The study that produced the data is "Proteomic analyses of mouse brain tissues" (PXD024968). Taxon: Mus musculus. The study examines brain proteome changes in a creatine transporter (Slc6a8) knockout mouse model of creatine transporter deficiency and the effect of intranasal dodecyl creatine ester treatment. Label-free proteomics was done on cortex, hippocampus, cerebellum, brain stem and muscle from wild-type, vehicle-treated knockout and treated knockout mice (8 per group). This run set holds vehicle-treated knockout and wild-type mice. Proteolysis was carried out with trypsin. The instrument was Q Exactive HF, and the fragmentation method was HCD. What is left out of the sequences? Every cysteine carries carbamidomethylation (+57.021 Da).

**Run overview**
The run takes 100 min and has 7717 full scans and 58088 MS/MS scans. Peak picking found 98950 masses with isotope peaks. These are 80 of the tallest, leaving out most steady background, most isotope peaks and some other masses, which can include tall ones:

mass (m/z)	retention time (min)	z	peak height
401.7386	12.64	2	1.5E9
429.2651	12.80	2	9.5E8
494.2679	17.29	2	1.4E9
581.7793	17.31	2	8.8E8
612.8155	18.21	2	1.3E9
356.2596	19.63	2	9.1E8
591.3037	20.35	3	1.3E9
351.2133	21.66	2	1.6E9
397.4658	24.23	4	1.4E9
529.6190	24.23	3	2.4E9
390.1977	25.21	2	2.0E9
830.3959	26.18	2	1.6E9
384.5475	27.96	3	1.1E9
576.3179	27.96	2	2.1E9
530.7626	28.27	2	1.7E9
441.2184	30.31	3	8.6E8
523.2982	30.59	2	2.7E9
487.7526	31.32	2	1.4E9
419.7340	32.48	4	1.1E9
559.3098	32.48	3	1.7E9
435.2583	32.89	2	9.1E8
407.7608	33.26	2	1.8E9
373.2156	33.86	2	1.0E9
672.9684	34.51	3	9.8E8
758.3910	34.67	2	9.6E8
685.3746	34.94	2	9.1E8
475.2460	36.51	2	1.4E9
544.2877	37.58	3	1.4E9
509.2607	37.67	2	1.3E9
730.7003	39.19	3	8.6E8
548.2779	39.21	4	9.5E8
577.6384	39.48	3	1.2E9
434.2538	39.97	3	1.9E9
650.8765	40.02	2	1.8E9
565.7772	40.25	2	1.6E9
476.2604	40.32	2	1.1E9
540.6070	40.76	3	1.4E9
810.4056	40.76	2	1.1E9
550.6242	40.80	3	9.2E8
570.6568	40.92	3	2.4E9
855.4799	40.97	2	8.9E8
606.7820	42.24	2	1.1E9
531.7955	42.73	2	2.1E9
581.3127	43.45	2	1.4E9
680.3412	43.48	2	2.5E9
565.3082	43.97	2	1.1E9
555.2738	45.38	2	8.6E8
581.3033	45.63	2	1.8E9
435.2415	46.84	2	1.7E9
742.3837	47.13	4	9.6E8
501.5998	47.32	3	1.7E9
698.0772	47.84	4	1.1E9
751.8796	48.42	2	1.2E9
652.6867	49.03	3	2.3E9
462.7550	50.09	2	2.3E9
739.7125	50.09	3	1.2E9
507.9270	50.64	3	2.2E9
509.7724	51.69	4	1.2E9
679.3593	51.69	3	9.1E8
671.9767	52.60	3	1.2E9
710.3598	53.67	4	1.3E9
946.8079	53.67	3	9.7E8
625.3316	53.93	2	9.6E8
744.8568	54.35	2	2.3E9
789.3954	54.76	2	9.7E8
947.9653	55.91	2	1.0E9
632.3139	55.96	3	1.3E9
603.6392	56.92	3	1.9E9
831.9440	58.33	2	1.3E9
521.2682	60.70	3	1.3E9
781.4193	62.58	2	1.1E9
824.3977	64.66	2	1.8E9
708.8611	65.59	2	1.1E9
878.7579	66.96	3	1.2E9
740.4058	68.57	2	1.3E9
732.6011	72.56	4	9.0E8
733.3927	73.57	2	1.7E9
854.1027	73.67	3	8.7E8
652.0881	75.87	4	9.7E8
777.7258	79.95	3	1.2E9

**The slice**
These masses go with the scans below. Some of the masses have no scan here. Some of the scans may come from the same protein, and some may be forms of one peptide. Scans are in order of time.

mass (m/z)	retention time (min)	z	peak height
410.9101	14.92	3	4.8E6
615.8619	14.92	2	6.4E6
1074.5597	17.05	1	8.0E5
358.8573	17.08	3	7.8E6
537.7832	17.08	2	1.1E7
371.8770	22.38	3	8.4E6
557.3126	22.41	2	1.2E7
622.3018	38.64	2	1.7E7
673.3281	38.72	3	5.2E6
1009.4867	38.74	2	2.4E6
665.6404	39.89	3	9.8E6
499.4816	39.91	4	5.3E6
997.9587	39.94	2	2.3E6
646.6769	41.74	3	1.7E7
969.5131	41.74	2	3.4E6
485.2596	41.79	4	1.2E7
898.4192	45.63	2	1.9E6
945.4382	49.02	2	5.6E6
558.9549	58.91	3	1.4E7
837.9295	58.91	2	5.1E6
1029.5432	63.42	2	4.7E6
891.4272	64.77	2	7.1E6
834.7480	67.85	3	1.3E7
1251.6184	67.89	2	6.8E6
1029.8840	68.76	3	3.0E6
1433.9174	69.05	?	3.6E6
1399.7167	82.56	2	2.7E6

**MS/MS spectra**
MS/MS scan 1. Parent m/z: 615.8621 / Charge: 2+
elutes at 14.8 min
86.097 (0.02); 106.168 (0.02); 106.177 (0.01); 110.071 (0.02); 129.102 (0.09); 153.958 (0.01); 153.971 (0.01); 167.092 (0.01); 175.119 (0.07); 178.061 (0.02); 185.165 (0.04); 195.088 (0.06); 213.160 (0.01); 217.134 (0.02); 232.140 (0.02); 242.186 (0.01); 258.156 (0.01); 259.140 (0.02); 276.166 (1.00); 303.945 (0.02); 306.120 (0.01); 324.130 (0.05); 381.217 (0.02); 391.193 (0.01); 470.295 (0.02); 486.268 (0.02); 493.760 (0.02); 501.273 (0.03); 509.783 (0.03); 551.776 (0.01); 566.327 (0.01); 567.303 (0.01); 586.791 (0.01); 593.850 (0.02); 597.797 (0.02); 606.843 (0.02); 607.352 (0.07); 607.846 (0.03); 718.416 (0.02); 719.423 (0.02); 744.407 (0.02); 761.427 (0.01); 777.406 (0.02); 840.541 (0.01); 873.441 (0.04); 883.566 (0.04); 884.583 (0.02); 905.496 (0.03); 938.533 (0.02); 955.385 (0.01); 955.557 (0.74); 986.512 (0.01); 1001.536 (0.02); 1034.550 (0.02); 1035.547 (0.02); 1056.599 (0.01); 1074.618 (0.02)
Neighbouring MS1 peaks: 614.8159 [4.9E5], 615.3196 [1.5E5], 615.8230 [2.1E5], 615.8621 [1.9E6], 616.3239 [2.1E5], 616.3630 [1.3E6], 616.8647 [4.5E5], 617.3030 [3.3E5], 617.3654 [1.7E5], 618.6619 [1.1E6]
Best candidate: VLKETIRDTR
Assignment confidence: 99%
Peak labels:
86.097  immonium L/I
175.119  y1
185.165  a2
213.160  b2
242.186  LK internal
258.156  y2-H2O
259.140  y2-NH3
276.166  y2
381.217  y6²⁺
391.193  y3
470.295  b4
486.268  TIRD internal
501.273  y8-NH3²⁺
509.783  y8²⁺
566.327  y9²⁺
607.352  precursor-NH3²⁺
744.407  y6-NH3
761.427  y6
873.441  y7-NH3
938.533  b8-NH3
955.557  b8
1001.536  y8-NH3
1056.599  b9

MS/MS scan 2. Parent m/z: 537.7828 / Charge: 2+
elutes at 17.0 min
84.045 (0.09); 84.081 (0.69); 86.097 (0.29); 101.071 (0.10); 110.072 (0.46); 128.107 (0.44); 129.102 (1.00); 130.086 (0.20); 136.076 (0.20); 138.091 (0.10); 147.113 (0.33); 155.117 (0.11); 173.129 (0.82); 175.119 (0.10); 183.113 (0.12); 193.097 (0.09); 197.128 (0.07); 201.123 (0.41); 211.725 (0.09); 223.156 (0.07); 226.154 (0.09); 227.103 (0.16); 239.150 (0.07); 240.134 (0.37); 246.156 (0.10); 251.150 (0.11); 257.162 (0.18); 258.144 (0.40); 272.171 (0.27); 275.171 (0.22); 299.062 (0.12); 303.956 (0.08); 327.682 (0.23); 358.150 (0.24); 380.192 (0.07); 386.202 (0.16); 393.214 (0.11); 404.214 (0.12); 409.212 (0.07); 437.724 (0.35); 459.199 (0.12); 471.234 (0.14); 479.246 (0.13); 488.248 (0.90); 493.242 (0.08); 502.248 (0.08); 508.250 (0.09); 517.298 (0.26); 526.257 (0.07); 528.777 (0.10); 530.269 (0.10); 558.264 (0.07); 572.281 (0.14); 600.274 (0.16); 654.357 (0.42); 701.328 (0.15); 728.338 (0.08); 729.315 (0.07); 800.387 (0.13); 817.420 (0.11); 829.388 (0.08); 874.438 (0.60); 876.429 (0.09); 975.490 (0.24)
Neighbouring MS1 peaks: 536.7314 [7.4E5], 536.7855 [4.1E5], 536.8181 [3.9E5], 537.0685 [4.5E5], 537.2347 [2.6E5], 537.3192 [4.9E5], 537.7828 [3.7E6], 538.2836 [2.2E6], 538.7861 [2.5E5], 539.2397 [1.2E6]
Best candidate: VTGYHLEQK
Assignment confidence: 99%
Peak labels:
84.045  immonium E-H2O
84.081  immonium K-NH3
86.097  immonium L/I
101.071  immonium Q
110.072  immonium H
129.102  y1-H2O
130.086  y1-NH3
136.076  immonium Y
147.113  y1
173.129  a2
183.113  b2-H2O
201.123  b2
223.156  HL-CO internal
240.134  b3-H2O
251.150  HL internal
257.162  y2-H2O
258.144  b3
275.171  y2
327.682  y5²⁺
358.150  GYH internal
380.192  HLE internal
386.202  y3-H2O
404.214  y3
409.212  y6²⁺
437.724  y7²⁺
459.199  TGYH internal
471.234  GYHL internal
479.246  y8-H2O²⁺
488.248  y8²⁺
508.250  HLEQ internal
517.298  y4
528.777  precursor-H2O²⁺
530.269  a5
558.264  b5
654.357  y5
800.387  b7
817.420  y6
874.438  y7
975.490  y8

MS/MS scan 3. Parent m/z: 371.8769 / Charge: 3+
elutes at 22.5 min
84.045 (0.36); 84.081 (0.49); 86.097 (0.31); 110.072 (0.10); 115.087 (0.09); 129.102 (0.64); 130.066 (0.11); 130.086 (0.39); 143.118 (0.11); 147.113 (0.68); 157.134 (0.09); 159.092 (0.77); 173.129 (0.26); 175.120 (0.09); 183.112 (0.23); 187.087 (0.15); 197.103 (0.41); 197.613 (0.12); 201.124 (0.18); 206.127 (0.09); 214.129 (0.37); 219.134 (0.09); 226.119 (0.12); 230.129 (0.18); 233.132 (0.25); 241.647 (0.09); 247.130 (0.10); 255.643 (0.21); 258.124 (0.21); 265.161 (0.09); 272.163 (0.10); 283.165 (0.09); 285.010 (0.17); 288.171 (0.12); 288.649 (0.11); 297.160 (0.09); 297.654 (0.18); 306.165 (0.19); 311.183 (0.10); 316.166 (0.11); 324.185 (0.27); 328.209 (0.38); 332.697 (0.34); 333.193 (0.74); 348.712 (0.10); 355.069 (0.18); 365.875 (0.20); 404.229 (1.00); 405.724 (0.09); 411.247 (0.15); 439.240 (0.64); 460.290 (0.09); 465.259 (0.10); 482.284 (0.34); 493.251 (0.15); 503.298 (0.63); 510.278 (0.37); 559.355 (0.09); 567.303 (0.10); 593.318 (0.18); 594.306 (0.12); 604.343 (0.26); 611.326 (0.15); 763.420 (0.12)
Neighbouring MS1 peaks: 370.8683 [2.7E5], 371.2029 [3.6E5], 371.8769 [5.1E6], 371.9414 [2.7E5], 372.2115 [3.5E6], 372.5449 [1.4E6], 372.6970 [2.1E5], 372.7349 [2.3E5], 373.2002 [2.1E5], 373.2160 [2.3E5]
Best candidate: GRPQATVAWK
Assignment confidence: 99%
Peak labels:
84.045  immonium Q-NH3
84.081  immonium K-NH3
129.102  y1-H2O
130.086  y1-NH3
147.113  y1
159.092  immonium W
173.129  TV-CO internal
183.112  TV-H2O internal
197.103  b2-NH3
201.124  TV internal
214.129  b2
226.119  PQ internal
230.129  AW-CO internal
247.130  b5-NH3²⁺
255.643  b5²⁺
258.124  AW internal
297.160  b6-H2O²⁺
297.654  b6-NH3²⁺
306.165  b6²⁺
311.183  b3
316.166  y2-NH3
333.193  y2
365.875  precursor-H2O³⁺
404.229  y3
411.247  a4
439.240  b4
482.284  a5
493.251  b5-NH3
503.298  y4
510.278  b5
593.318  b6-H2O
594.306  b6-NH3
604.343  y5
611.326  b6
763.420  b8-H2O

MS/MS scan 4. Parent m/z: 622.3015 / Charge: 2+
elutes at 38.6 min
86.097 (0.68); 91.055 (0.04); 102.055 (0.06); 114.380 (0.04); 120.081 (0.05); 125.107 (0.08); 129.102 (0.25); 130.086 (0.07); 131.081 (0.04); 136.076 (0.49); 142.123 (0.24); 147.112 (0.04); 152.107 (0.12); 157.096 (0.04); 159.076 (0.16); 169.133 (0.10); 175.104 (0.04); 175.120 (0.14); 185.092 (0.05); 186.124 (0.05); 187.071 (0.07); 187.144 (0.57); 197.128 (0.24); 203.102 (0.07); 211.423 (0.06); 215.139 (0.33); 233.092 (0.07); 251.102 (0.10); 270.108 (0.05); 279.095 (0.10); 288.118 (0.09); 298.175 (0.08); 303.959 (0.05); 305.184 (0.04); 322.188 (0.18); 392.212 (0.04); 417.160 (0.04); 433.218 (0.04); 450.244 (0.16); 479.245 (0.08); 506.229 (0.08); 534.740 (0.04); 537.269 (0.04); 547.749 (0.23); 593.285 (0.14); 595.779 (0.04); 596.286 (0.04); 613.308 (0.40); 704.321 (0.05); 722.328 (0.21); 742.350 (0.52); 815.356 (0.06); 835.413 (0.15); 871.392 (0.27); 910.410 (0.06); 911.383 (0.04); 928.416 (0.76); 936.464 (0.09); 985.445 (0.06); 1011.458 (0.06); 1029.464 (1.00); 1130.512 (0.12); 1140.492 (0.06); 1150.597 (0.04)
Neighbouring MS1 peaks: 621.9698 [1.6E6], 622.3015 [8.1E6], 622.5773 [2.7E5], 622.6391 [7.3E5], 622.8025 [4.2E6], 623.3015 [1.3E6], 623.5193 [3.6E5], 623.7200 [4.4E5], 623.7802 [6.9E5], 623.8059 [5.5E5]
Best candidate: LTTGEEYQFR
Assignment confidence: 99%
Peak labels:
86.097  immonium L/I
102.055  immonium E
120.081  immonium F
131.081  TG-CO internal
136.076  immonium Y
159.076  TG internal
175.120  y1
185.092  TT-H2O internal
187.071  GE internal
187.144  a2
197.128  b2-H2O
203.102  TT internal
215.139  b2
270.108  TGE-H2O internal
288.118  TGE internal
298.175  b3-H2O
322.188  y2
417.160  TGEE internal
433.218  y3-NH3
450.244  y3
506.229  y8-H2O²⁺
596.286  y4-NH3
613.308  y4
742.350  y5
871.392  y6
910.410  y7-H2O
911.383  y7-NH3
928.416  y7
1011.458  y8-H2O
1029.464  y8
1130.512  y9

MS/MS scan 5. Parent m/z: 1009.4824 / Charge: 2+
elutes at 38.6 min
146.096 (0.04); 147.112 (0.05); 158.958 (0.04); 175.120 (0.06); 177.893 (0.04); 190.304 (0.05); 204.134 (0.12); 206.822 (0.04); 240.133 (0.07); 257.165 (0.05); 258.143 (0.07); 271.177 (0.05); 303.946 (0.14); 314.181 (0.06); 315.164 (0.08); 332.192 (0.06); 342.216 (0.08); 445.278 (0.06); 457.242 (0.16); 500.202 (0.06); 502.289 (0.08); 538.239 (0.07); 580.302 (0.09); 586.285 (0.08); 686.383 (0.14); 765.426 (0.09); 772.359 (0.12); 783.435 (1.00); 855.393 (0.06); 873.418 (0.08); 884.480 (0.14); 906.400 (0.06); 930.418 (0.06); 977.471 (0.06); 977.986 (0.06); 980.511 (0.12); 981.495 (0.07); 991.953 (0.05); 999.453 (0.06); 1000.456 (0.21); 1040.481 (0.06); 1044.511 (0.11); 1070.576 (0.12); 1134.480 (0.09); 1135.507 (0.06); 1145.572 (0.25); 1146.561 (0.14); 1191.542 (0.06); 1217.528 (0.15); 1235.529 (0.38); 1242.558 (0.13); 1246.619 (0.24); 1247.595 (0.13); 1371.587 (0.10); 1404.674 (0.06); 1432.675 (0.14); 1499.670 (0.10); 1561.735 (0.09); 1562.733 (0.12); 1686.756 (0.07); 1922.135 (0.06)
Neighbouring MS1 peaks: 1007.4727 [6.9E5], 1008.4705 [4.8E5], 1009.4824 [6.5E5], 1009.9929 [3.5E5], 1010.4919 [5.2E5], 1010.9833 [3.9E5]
Best candidate: KAAADEWTTCTPPSGLQGK
Assignment confidence: 99%
Peak labels:
147.112  y1
204.134  y2
240.133  SGL-H2O internal
258.143  SGL internal
271.177  b3
314.181  y3-H2O
315.164  y3-NH3
332.192  y3
342.216  b4
445.278  y4
457.242  b5
502.289  y5
586.285  b6
686.383  y7
765.426  y8-H2O
772.359  b7
783.435  y8
855.393  b8-H2O
873.418  b8
884.480  y9
1044.511  y10
1134.480  b10
1145.572  y11
1217.528  b11-H2O
1235.529  b11
1246.619  y12
1432.675  y13
1499.670  b14-NH3
1561.735  y14
1562.733  y14 13C
1686.756  b16

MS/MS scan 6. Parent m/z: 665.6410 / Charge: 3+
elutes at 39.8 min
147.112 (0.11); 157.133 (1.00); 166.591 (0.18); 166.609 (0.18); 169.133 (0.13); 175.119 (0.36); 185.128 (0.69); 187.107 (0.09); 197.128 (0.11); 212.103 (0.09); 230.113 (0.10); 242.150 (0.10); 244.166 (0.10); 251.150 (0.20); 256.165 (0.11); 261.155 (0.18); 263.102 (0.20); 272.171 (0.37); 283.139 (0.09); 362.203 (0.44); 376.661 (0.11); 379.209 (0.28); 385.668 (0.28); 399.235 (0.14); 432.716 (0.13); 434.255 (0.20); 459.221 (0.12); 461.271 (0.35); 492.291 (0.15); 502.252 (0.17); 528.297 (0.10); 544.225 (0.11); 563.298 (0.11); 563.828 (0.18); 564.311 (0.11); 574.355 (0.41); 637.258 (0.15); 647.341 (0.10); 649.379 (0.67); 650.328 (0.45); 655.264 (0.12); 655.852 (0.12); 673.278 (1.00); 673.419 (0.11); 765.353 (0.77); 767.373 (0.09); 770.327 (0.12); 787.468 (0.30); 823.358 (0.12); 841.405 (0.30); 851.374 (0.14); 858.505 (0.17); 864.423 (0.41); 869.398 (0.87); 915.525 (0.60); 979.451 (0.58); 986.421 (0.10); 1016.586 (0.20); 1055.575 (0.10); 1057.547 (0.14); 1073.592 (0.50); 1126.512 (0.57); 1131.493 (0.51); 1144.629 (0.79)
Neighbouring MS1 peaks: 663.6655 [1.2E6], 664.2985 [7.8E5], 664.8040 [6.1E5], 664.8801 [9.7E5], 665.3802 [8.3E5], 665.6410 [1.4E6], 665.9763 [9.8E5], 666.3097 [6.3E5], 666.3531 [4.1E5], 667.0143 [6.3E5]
Best candidate: EREEEPVFDVDSEMRK
Assignment confidence: 99%
Peak labels:
147.112  y1
376.661  b6-H2O²⁺
385.668  b6²⁺
432.716  y7²⁺
434.255  y3
459.221  PVFD internal
563.298  y4
650.328  y5
655.264  b5-H2O
673.278  b5
765.353  y6
770.327  b6
841.405  a7
864.423  y7
869.398  b7
979.451  y8
1126.512  y9
1131.493  b9

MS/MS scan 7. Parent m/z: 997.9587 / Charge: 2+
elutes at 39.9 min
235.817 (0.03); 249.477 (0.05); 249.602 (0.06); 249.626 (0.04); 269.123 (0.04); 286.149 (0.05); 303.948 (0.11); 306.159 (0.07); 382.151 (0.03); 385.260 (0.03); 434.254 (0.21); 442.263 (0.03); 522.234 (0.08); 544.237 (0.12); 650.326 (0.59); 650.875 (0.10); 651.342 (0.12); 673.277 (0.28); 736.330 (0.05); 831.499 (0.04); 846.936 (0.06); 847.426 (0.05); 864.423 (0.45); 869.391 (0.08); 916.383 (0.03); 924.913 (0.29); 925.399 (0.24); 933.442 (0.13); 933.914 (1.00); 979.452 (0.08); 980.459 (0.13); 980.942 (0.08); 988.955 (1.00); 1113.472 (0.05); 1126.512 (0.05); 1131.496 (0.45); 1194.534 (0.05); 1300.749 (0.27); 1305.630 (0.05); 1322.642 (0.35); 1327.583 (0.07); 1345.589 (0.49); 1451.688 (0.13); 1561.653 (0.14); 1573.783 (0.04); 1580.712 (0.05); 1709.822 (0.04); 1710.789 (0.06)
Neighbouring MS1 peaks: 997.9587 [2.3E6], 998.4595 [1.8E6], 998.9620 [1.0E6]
The same neutral mass as scan 6, in a different charge state and at about the same time. Recurring here: scan 6's b5, b7, b9, y3, y5, y7, y8 and y9.
Best candidate: EREEEPVFDVDSEMRK
Assignment confidence: 99%
Peak labels:
269.123  b2-NH3
286.149  b2
434.254  y3
544.237  b4
650.326  y5
673.277  b5
864.423  y7
869.391  b7
916.383  b15-NH3²⁺
924.913  b15²⁺
933.442  y15²⁺
979.452  y8
988.955  precursor-H2O²⁺
1113.472  b9-H2O
1126.512  y9
1131.496  b9
1305.630  y11-NH3
1322.642  y11
1327.583  b11-H2O
1345.589  b11
1451.688  y12
1561.653  b13
1580.712  y13

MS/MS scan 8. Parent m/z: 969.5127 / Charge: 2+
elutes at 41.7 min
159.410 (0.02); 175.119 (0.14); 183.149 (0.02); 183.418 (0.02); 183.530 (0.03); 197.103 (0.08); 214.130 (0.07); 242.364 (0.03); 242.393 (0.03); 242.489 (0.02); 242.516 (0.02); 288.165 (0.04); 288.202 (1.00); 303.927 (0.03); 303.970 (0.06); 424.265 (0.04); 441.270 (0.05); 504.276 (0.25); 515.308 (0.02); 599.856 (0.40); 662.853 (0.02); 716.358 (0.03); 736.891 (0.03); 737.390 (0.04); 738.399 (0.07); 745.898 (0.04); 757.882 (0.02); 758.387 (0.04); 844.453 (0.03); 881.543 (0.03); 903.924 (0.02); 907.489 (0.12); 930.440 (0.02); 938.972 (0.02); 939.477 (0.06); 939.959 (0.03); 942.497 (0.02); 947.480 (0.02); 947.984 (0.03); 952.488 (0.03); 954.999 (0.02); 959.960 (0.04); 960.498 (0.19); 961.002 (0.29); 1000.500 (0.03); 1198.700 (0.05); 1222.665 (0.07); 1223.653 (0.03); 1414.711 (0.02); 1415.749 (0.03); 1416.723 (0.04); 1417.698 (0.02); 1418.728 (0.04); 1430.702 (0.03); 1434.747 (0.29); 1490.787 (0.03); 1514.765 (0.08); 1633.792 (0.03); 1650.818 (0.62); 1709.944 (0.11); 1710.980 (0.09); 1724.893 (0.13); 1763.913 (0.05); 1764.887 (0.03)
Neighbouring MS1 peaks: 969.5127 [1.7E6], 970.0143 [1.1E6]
Best candidate: GRPIPNVSWSKPDTDLR
Assignment confidence: 99%
Peak labels:
175.119  y1
197.103  b2-NH3
214.130  b2
288.202  y2
424.265  b4
504.276  y4
716.358  y6
757.882  y13²⁺
758.387  y13²⁺ 13C
844.453  y7
960.498  precursor-H2O²⁺
961.002  precursor-NH3²⁺
1222.665  b11
1416.723  b13-H2O
1417.698  y12
1434.747  b13
1514.765  y13
1633.792  b15-NH3
1650.818  b15
1724.893  y15
1763.913  b16

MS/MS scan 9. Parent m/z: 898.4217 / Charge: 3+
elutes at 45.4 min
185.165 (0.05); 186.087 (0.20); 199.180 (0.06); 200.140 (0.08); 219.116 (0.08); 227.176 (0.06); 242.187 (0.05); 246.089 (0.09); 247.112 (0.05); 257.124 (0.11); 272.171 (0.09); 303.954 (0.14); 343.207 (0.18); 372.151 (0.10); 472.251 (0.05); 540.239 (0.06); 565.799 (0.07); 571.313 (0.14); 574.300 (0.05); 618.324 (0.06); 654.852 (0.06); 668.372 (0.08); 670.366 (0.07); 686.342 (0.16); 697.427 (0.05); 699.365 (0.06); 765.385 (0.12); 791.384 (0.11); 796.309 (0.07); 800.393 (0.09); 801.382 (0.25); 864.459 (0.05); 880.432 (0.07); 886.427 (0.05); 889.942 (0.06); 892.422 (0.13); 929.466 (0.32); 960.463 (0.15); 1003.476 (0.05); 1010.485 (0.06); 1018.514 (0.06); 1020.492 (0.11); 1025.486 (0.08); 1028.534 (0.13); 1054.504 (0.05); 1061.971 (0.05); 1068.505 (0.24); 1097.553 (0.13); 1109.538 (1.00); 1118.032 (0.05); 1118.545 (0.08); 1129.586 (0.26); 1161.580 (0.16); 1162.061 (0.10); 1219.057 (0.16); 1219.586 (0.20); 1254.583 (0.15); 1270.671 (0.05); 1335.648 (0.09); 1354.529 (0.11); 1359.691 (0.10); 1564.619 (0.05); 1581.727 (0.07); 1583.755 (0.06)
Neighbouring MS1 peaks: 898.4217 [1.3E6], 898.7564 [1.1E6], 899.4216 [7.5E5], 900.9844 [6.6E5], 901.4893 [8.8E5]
Best candidate: NAADSVSEPSESTGPITVKDDVEAPR + a sodium ion in place of a proton (+21.982 Da) (site open)
Assignment confidence: 90%
Peak labels:
186.087  b2
257.124  b3
272.171  y2
343.207  y3
372.151  b4
472.251  y4
540.239  b6-H2O
571.313  y5
670.366  y12²⁺
686.342  y6
801.382  y7
892.422  precursor-H2O³⁺
929.466  y8
960.463  y18²⁺
1028.534  y9
1061.971  b21²⁺
1068.505  y20²⁺
1109.538  y21-NH3²⁺
1118.032  y21²⁺
1129.586  y10
1219.057  y23²⁺
1254.583  y24²⁺
1354.529  b14

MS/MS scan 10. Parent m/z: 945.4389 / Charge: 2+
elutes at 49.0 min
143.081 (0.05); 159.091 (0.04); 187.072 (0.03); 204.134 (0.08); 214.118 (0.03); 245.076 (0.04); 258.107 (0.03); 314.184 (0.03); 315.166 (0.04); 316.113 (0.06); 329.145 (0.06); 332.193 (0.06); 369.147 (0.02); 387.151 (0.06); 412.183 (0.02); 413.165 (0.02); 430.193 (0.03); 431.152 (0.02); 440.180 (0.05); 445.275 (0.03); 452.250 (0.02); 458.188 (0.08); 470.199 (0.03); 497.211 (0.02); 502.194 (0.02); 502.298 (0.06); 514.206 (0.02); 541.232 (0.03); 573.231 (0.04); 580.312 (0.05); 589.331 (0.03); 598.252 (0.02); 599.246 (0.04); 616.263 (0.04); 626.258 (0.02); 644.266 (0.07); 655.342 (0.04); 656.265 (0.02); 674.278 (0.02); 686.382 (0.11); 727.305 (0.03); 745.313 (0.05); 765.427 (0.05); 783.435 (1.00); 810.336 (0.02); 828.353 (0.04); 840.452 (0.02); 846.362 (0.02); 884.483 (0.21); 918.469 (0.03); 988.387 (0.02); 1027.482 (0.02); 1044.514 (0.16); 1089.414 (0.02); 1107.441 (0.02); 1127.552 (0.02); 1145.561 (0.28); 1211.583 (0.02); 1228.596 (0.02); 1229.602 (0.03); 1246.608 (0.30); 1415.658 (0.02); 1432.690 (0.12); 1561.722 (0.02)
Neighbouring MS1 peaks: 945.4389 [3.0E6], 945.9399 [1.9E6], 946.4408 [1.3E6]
Against scan 5, the neutral mass is about 128.09 Da lighter. Shared peaks include that scan's y7, y8, y9, y10, y11, y12, y13 and y14. Shifted by that mass: that scan's b6 to 458.188 (b5 here), b7 to 644.266 (b6 here), b11 to 1107.441 (b10 here).
Best candidate: AAADEWTTCTPPSGLQGK
Assignment confidence: 99%
Peak labels:
143.081  b2
159.091  immonium W
187.072  AD internal
204.134  y2
214.118  b3
245.076  DE internal
258.107  AAD internal
314.184  y3-H2O
315.166  y3-NH3
316.113  ADE internal
329.145  b4
332.193  y3
387.151  AADE internal
430.193  a5
440.180  b5-H2O
445.275  y4
452.250  PPSGL internal
458.188  b5
502.194  ADEW internal
502.298  y5
580.312  PPSGLQ internal
589.331  y6
626.258  b6-H2O
644.266  b6
686.382  y7
727.305  b7-H2O
745.313  b7
765.427  y8-H2O
783.435  y8
828.353  b8-H2O
846.362  b8
884.483  y9
988.387  b9-H2O
1027.482  y10-NH3
1044.514  y10
1107.441  b10
1127.552  y11-H2O
1145.561  y11
1228.596  y12-H2O
1229.602  y12-H2O 13C
1246.608  y12
1415.658  y13-NH3
1432.690  y13
1561.722  y14

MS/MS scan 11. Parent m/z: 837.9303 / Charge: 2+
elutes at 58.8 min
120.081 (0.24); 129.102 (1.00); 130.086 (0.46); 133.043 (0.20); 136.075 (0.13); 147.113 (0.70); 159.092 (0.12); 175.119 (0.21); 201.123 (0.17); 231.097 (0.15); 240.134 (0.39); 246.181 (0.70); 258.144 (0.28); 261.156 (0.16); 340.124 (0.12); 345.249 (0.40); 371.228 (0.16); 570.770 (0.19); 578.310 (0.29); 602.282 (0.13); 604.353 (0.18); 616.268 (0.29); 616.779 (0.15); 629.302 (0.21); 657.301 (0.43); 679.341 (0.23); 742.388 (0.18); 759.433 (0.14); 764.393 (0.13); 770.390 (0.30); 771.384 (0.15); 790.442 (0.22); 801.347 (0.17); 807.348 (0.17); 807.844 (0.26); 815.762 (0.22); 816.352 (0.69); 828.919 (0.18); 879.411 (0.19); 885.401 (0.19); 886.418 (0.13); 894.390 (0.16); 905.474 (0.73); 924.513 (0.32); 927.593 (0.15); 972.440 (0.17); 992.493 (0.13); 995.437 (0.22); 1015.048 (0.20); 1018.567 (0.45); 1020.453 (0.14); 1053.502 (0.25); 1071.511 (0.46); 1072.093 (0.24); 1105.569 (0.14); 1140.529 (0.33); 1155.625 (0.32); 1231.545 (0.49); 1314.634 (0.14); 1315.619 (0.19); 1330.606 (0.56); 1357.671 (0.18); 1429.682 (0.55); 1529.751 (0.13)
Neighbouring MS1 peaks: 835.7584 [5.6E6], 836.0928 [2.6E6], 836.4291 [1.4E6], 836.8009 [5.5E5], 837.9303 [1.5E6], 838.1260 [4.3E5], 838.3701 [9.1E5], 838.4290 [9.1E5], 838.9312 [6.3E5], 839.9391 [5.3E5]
Best candidate: FGISDHIDSVCVVVK
Assignment confidence: 99%
Peak labels:
120.081  immonium F
129.102  y1-H2O
130.086  y1-NH3
133.043  immonium C(cam)
147.113  y1
201.123  IS internal
240.134  GIS-H2O internal
246.181  y2
258.144  GIS internal
340.124  SDH internal
345.249  y3
578.310  y10²⁺
604.353  y5
616.268  b11²⁺
629.302  a6
657.301  b6
679.341  y12²⁺
742.388  a7
764.393  y14²⁺
770.390  b7
790.442  y7
828.919  precursor-H2O²⁺
885.401  b8
905.474  y8
972.440  b9
1018.567  y9
1053.502  b10-H2O
1071.511  b10
1155.625  y10
1231.545  b11
1330.606  b12
1357.671  y12
1429.682  b13

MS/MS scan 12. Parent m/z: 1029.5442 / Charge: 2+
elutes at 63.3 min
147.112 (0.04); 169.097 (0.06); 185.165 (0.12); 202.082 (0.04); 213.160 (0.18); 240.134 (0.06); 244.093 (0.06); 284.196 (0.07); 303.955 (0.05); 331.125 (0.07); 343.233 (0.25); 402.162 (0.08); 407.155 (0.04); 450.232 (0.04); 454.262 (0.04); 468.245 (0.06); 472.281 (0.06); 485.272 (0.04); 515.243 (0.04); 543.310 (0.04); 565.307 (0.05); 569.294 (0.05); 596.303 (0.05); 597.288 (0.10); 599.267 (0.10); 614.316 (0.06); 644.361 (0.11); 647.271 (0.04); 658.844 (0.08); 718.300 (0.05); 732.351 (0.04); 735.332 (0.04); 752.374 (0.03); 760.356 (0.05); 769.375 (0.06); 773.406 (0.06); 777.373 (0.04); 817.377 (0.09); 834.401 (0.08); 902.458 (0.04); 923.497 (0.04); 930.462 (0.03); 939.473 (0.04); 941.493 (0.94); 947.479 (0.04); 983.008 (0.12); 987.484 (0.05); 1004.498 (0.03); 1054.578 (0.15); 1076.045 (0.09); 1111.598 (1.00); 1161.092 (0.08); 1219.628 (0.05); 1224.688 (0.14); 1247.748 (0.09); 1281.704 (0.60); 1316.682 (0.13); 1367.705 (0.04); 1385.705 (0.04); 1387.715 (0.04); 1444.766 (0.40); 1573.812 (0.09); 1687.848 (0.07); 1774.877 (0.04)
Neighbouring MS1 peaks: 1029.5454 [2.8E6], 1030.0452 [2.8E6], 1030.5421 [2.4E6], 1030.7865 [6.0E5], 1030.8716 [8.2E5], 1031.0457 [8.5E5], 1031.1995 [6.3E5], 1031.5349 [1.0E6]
Best candidate: VLASNEYGIGLPAETAEPVK
Assignment confidence: 99%
Peak labels:
147.112  y1
169.097  PA internal
185.165  a2
202.082  SN internal
213.160  b2
244.093  NE internal
284.196  b3
331.125  SNE internal
343.233  y3
402.162  ASNE internal
407.155  NEY internal
454.262  y4-H2O
468.245  b5-NH3
472.281  y4
485.272  b5
543.310  y5
596.303  b6-H2O
597.288  b6-NH3
599.267  PAETAE internal
614.316  b6
644.361  y6
760.356  b7-NH3
773.406  y7
777.373  b7
817.377  b8-NH3
834.401  b8
930.462  b9-NH3
941.493  y9
947.479  b9
987.484  b10-NH3
1004.498  b10
1054.578  y10
1111.598  y11
1224.688  y12
1281.704  y13
1444.766  y14
1573.812  y15
1687.848  y16
1774.877  y17

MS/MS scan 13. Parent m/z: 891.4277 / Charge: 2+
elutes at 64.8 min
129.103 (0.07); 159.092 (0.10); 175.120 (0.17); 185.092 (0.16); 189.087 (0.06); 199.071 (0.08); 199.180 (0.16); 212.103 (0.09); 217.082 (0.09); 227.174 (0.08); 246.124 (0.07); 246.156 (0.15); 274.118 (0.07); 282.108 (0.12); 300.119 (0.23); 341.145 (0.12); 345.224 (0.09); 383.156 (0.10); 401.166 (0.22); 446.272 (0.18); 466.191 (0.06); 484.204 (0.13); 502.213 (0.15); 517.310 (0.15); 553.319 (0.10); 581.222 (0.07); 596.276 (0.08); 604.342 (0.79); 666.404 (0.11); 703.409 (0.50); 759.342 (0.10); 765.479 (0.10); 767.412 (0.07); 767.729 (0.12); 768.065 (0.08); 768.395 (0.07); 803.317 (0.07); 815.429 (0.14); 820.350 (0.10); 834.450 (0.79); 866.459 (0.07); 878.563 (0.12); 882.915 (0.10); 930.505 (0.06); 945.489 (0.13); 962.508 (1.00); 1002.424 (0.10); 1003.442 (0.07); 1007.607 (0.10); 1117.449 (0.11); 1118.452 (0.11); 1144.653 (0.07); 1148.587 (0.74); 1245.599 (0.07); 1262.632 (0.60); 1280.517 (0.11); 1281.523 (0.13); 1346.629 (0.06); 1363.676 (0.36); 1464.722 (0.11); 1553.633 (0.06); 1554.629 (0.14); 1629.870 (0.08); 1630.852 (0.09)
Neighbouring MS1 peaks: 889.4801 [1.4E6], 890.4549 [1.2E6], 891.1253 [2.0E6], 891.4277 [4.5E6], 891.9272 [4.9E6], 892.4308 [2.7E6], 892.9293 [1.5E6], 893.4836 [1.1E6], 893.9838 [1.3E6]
Best candidate: DTTTTNWQMVSATVAR
Assignment confidence: 99%
Peak labels:
159.092  immonium W
175.120  y1
189.087  a2
199.071  b2-H2O
217.082  b2
246.156  y2
300.119  b3-H2O
345.224  y3
401.166  b4-H2O
446.272  y4
502.213  b5-H2O
517.310  y5
604.342  y6
703.409  y7
803.317  b7-NH3
820.350  b7
834.450  y8
882.915  precursor-NH3²⁺
945.489  y9-NH3
962.508  y9
1148.587  y10
1245.599  y11-NH3
1262.632  y11
1363.676  y12
1464.722  y13
Probable co-eluting peptide: LISWYDNEYGYSNR (2+, m/z 890.40): b2 227.174, y5 596.276, y6 759.342, y8 1002.424, y9 1117.449, y10 1280.517, y12 1553.633

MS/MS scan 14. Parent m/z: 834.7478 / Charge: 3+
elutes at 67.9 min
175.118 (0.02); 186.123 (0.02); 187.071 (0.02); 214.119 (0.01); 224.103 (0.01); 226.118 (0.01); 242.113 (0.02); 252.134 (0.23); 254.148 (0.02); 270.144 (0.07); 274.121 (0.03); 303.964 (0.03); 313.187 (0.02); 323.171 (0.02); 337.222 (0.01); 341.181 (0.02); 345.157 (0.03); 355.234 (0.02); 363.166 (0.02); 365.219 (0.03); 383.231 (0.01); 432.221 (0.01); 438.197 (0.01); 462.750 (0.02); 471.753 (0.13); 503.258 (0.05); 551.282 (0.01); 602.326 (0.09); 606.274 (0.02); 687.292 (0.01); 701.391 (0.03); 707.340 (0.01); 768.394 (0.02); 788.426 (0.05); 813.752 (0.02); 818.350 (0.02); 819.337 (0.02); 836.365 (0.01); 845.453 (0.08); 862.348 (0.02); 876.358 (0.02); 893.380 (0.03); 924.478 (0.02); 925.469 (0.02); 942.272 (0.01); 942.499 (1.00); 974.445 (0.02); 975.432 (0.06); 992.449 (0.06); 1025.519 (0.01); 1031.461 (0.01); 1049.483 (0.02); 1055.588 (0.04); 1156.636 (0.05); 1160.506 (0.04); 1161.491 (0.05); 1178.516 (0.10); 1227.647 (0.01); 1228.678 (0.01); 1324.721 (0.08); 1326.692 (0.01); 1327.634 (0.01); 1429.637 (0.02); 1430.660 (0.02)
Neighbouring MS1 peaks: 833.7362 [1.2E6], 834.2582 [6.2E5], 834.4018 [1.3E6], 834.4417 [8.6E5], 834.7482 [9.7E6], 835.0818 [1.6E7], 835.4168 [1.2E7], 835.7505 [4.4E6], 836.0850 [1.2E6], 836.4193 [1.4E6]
Best candidate: ICAFNTEGVGEPATIPGSVVAQER
Assignment confidence: 99%
Peak labels:
175.118  y1
187.071  EG internal
214.119  GVG internal
224.103  PGS-H2O internal
242.113  PGS internal
252.134  y4²⁺
270.144  PAT internal
274.121  b2
341.181  PGSV internal
345.157  b3
363.166  FNT internal
383.231  PATI internal
432.221  y3
462.750  y9-H2O²⁺
471.753  y9²⁺
503.258  y4
602.326  y5
606.274  b5
701.391  y6
788.426  y7
818.350  b7-H2O
819.337  b7-NH3
836.365  b7
845.453  y8
876.358  b8-NH3
893.380  b8
924.478  y9-H2O
925.469  y9-NH3
942.499  y9
974.445  b9-H2O
975.432  b9-NH3
992.449  b9
1031.461  b10-H2O
1049.483  b10
1055.588  y10
1156.636  y11
1160.506  b11-H2O
1161.491  b11-NH3
1178.516  b11
1227.647  y12
1324.721  y13
1429.637  b14-H2O

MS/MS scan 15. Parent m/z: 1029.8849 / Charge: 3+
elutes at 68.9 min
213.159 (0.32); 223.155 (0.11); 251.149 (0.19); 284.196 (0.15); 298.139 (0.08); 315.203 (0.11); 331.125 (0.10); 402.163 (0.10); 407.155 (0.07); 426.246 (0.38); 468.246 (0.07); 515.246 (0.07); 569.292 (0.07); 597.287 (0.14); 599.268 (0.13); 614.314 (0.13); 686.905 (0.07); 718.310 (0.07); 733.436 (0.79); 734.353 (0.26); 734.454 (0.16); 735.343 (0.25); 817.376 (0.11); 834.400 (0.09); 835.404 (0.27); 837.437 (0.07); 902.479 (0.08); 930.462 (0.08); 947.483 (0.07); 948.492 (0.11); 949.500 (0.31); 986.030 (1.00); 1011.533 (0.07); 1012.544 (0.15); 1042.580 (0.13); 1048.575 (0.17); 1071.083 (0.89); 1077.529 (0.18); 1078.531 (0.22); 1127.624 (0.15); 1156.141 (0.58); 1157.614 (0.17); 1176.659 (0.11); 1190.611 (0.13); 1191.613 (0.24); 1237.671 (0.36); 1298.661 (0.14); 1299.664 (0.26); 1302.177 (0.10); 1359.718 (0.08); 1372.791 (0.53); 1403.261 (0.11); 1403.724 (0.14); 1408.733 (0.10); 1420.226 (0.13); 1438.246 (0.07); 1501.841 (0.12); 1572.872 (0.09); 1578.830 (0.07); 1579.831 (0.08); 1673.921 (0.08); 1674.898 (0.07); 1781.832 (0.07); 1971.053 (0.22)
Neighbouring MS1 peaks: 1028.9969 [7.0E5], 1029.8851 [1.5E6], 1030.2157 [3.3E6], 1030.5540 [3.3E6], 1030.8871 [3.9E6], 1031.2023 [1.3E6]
Against scan 12, this peptide measures about 1029.56 Da heavier. Recurring here: scan 12's b2, b3, b6, b8 and b9. Moved by the same mass: that scan's y3 to 1372.791 (y13 here), y4 to 1501.841 (y14 here), y5 to 1572.872 (y15 here), y6 to 1673.921 (y16 here), y9 to 1971.053 (y19 here).
Best candidate: VLASNEYGIGLPAETAEPVKVSEPPLPPGR
Assignment confidence: 99%
Peak labels:
213.159  b2
284.196  b3
298.139  PAE internal
315.203  KVS internal
331.125  SNE internal
402.163  ASNE internal
407.155  NEY internal
426.246  y4
468.246  b5-NH3
597.287  b6-NH3
599.268  PAETAE internal
614.314  b6
686.905  y13²⁺
733.436  y7
817.376  b8-NH3
834.400  b8
930.462  b9-NH3
947.483  b9
949.500  y9
986.030  y19²⁺
1011.533  b20-H2O²⁺
1042.580  y20²⁺
1048.575  y10
1071.083  y21²⁺
1127.624  y22²⁺
1156.141  y23²⁺
1237.671  y24²⁺
1302.177  y25²⁺
1372.791  y13
1420.226  b28-NH3²⁺
1438.246  y28²⁺
1501.841  y14
1572.872  y15
1673.921  y16
1971.053  y19

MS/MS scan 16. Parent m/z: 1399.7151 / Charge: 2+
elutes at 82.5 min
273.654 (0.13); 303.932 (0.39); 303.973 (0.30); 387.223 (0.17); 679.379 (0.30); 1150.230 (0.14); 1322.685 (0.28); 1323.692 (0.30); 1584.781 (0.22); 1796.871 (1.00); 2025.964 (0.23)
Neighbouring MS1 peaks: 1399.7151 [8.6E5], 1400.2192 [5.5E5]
Best candidate: TSVVLSWTKPDFDGGSIITDYLVER
Assignment confidence: 60%
Peak labels:
387.223  b4
679.379  y5
1322.685  y12
1323.692  y12 13C
1584.781  y14
1796.871  y16

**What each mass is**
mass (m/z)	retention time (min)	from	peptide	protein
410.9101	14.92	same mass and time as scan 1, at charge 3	VLKETIRDTR	Ttn
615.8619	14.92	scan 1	VLKETIRDTR	Ttn
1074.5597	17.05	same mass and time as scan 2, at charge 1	VTGYHLEQK	Ttn
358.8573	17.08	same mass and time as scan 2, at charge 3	VTGYHLEQK	Ttn
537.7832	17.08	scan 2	VTGYHLEQK	Ttn
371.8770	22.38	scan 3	GRPQATVAWK	Ttn
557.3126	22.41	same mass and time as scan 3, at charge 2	GRPQATVAWK	Ttn
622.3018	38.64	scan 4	LTTGEEYQFR	Ttn
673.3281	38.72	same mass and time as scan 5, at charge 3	KAAADEWTTCTPPSGLQGK	Ttn
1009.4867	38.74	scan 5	KAAADEWTTCTPPSGLQGK	Ttn
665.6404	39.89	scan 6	EREEEPVFDVDSEMRK	Ttn
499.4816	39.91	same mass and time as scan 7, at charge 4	EREEEPVFDVDSEMRK	Ttn
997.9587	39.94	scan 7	EREEEPVFDVDSEMRK	Ttn
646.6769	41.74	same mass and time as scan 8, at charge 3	GRPIPNVSWSKPDTDLR	Ttn
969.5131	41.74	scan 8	GRPIPNVSWSKPDTDLR	Ttn
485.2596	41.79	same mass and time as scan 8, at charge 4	GRPIPNVSWSKPDTDLR	Ttn
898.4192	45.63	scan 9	NAADSVSEPSESTGPITVKDDVEAPR with a sodium ion in place of a proton (+21.982 Da); the site is not settled	Ttn
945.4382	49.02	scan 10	AAADEWTTCTPPSGLQGK	Ttn
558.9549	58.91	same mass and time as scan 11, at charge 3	FGISDHIDSVCVVVK	Ttn
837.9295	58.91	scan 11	FGISDHIDSVCVVVK	Ttn
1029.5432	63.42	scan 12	VLASNEYGIGLPAETAEPVK	Ttn
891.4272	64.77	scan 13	DTTTTNWQMVSATVAR	Ttn
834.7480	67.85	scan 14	ICAFNTEGVGEPATIPGSVVAQER	Ttn
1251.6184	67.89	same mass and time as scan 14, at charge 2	ICAFNTEGVGEPATIPGSVVAQER	Ttn
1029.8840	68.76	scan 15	VLASNEYGIGLPAETAEPVKVSEPPLPPGR	Ttn
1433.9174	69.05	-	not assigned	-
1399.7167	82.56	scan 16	TSVVLSWTKPDFDGGSIITDYLVER (uncertain)	Ttn, if the peptide is right

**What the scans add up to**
- Scans 1, 2, 3, 4, 5, 6, 7, 8, 9, 10, 11, 12, 13, 14 and 15: 14 peptides of Titin (Ttn, A2ASS6). These scans cover residues 26235-26250, 26325-26333, 26832-26850, 26867-26890, 27061-27090, 27209-27218, 27552-27577, 27968-27983, 28001-28017, 28423-28432, 28439-28453 and 28904-28913 of its 35213 residues. Scan 16 may belong here too.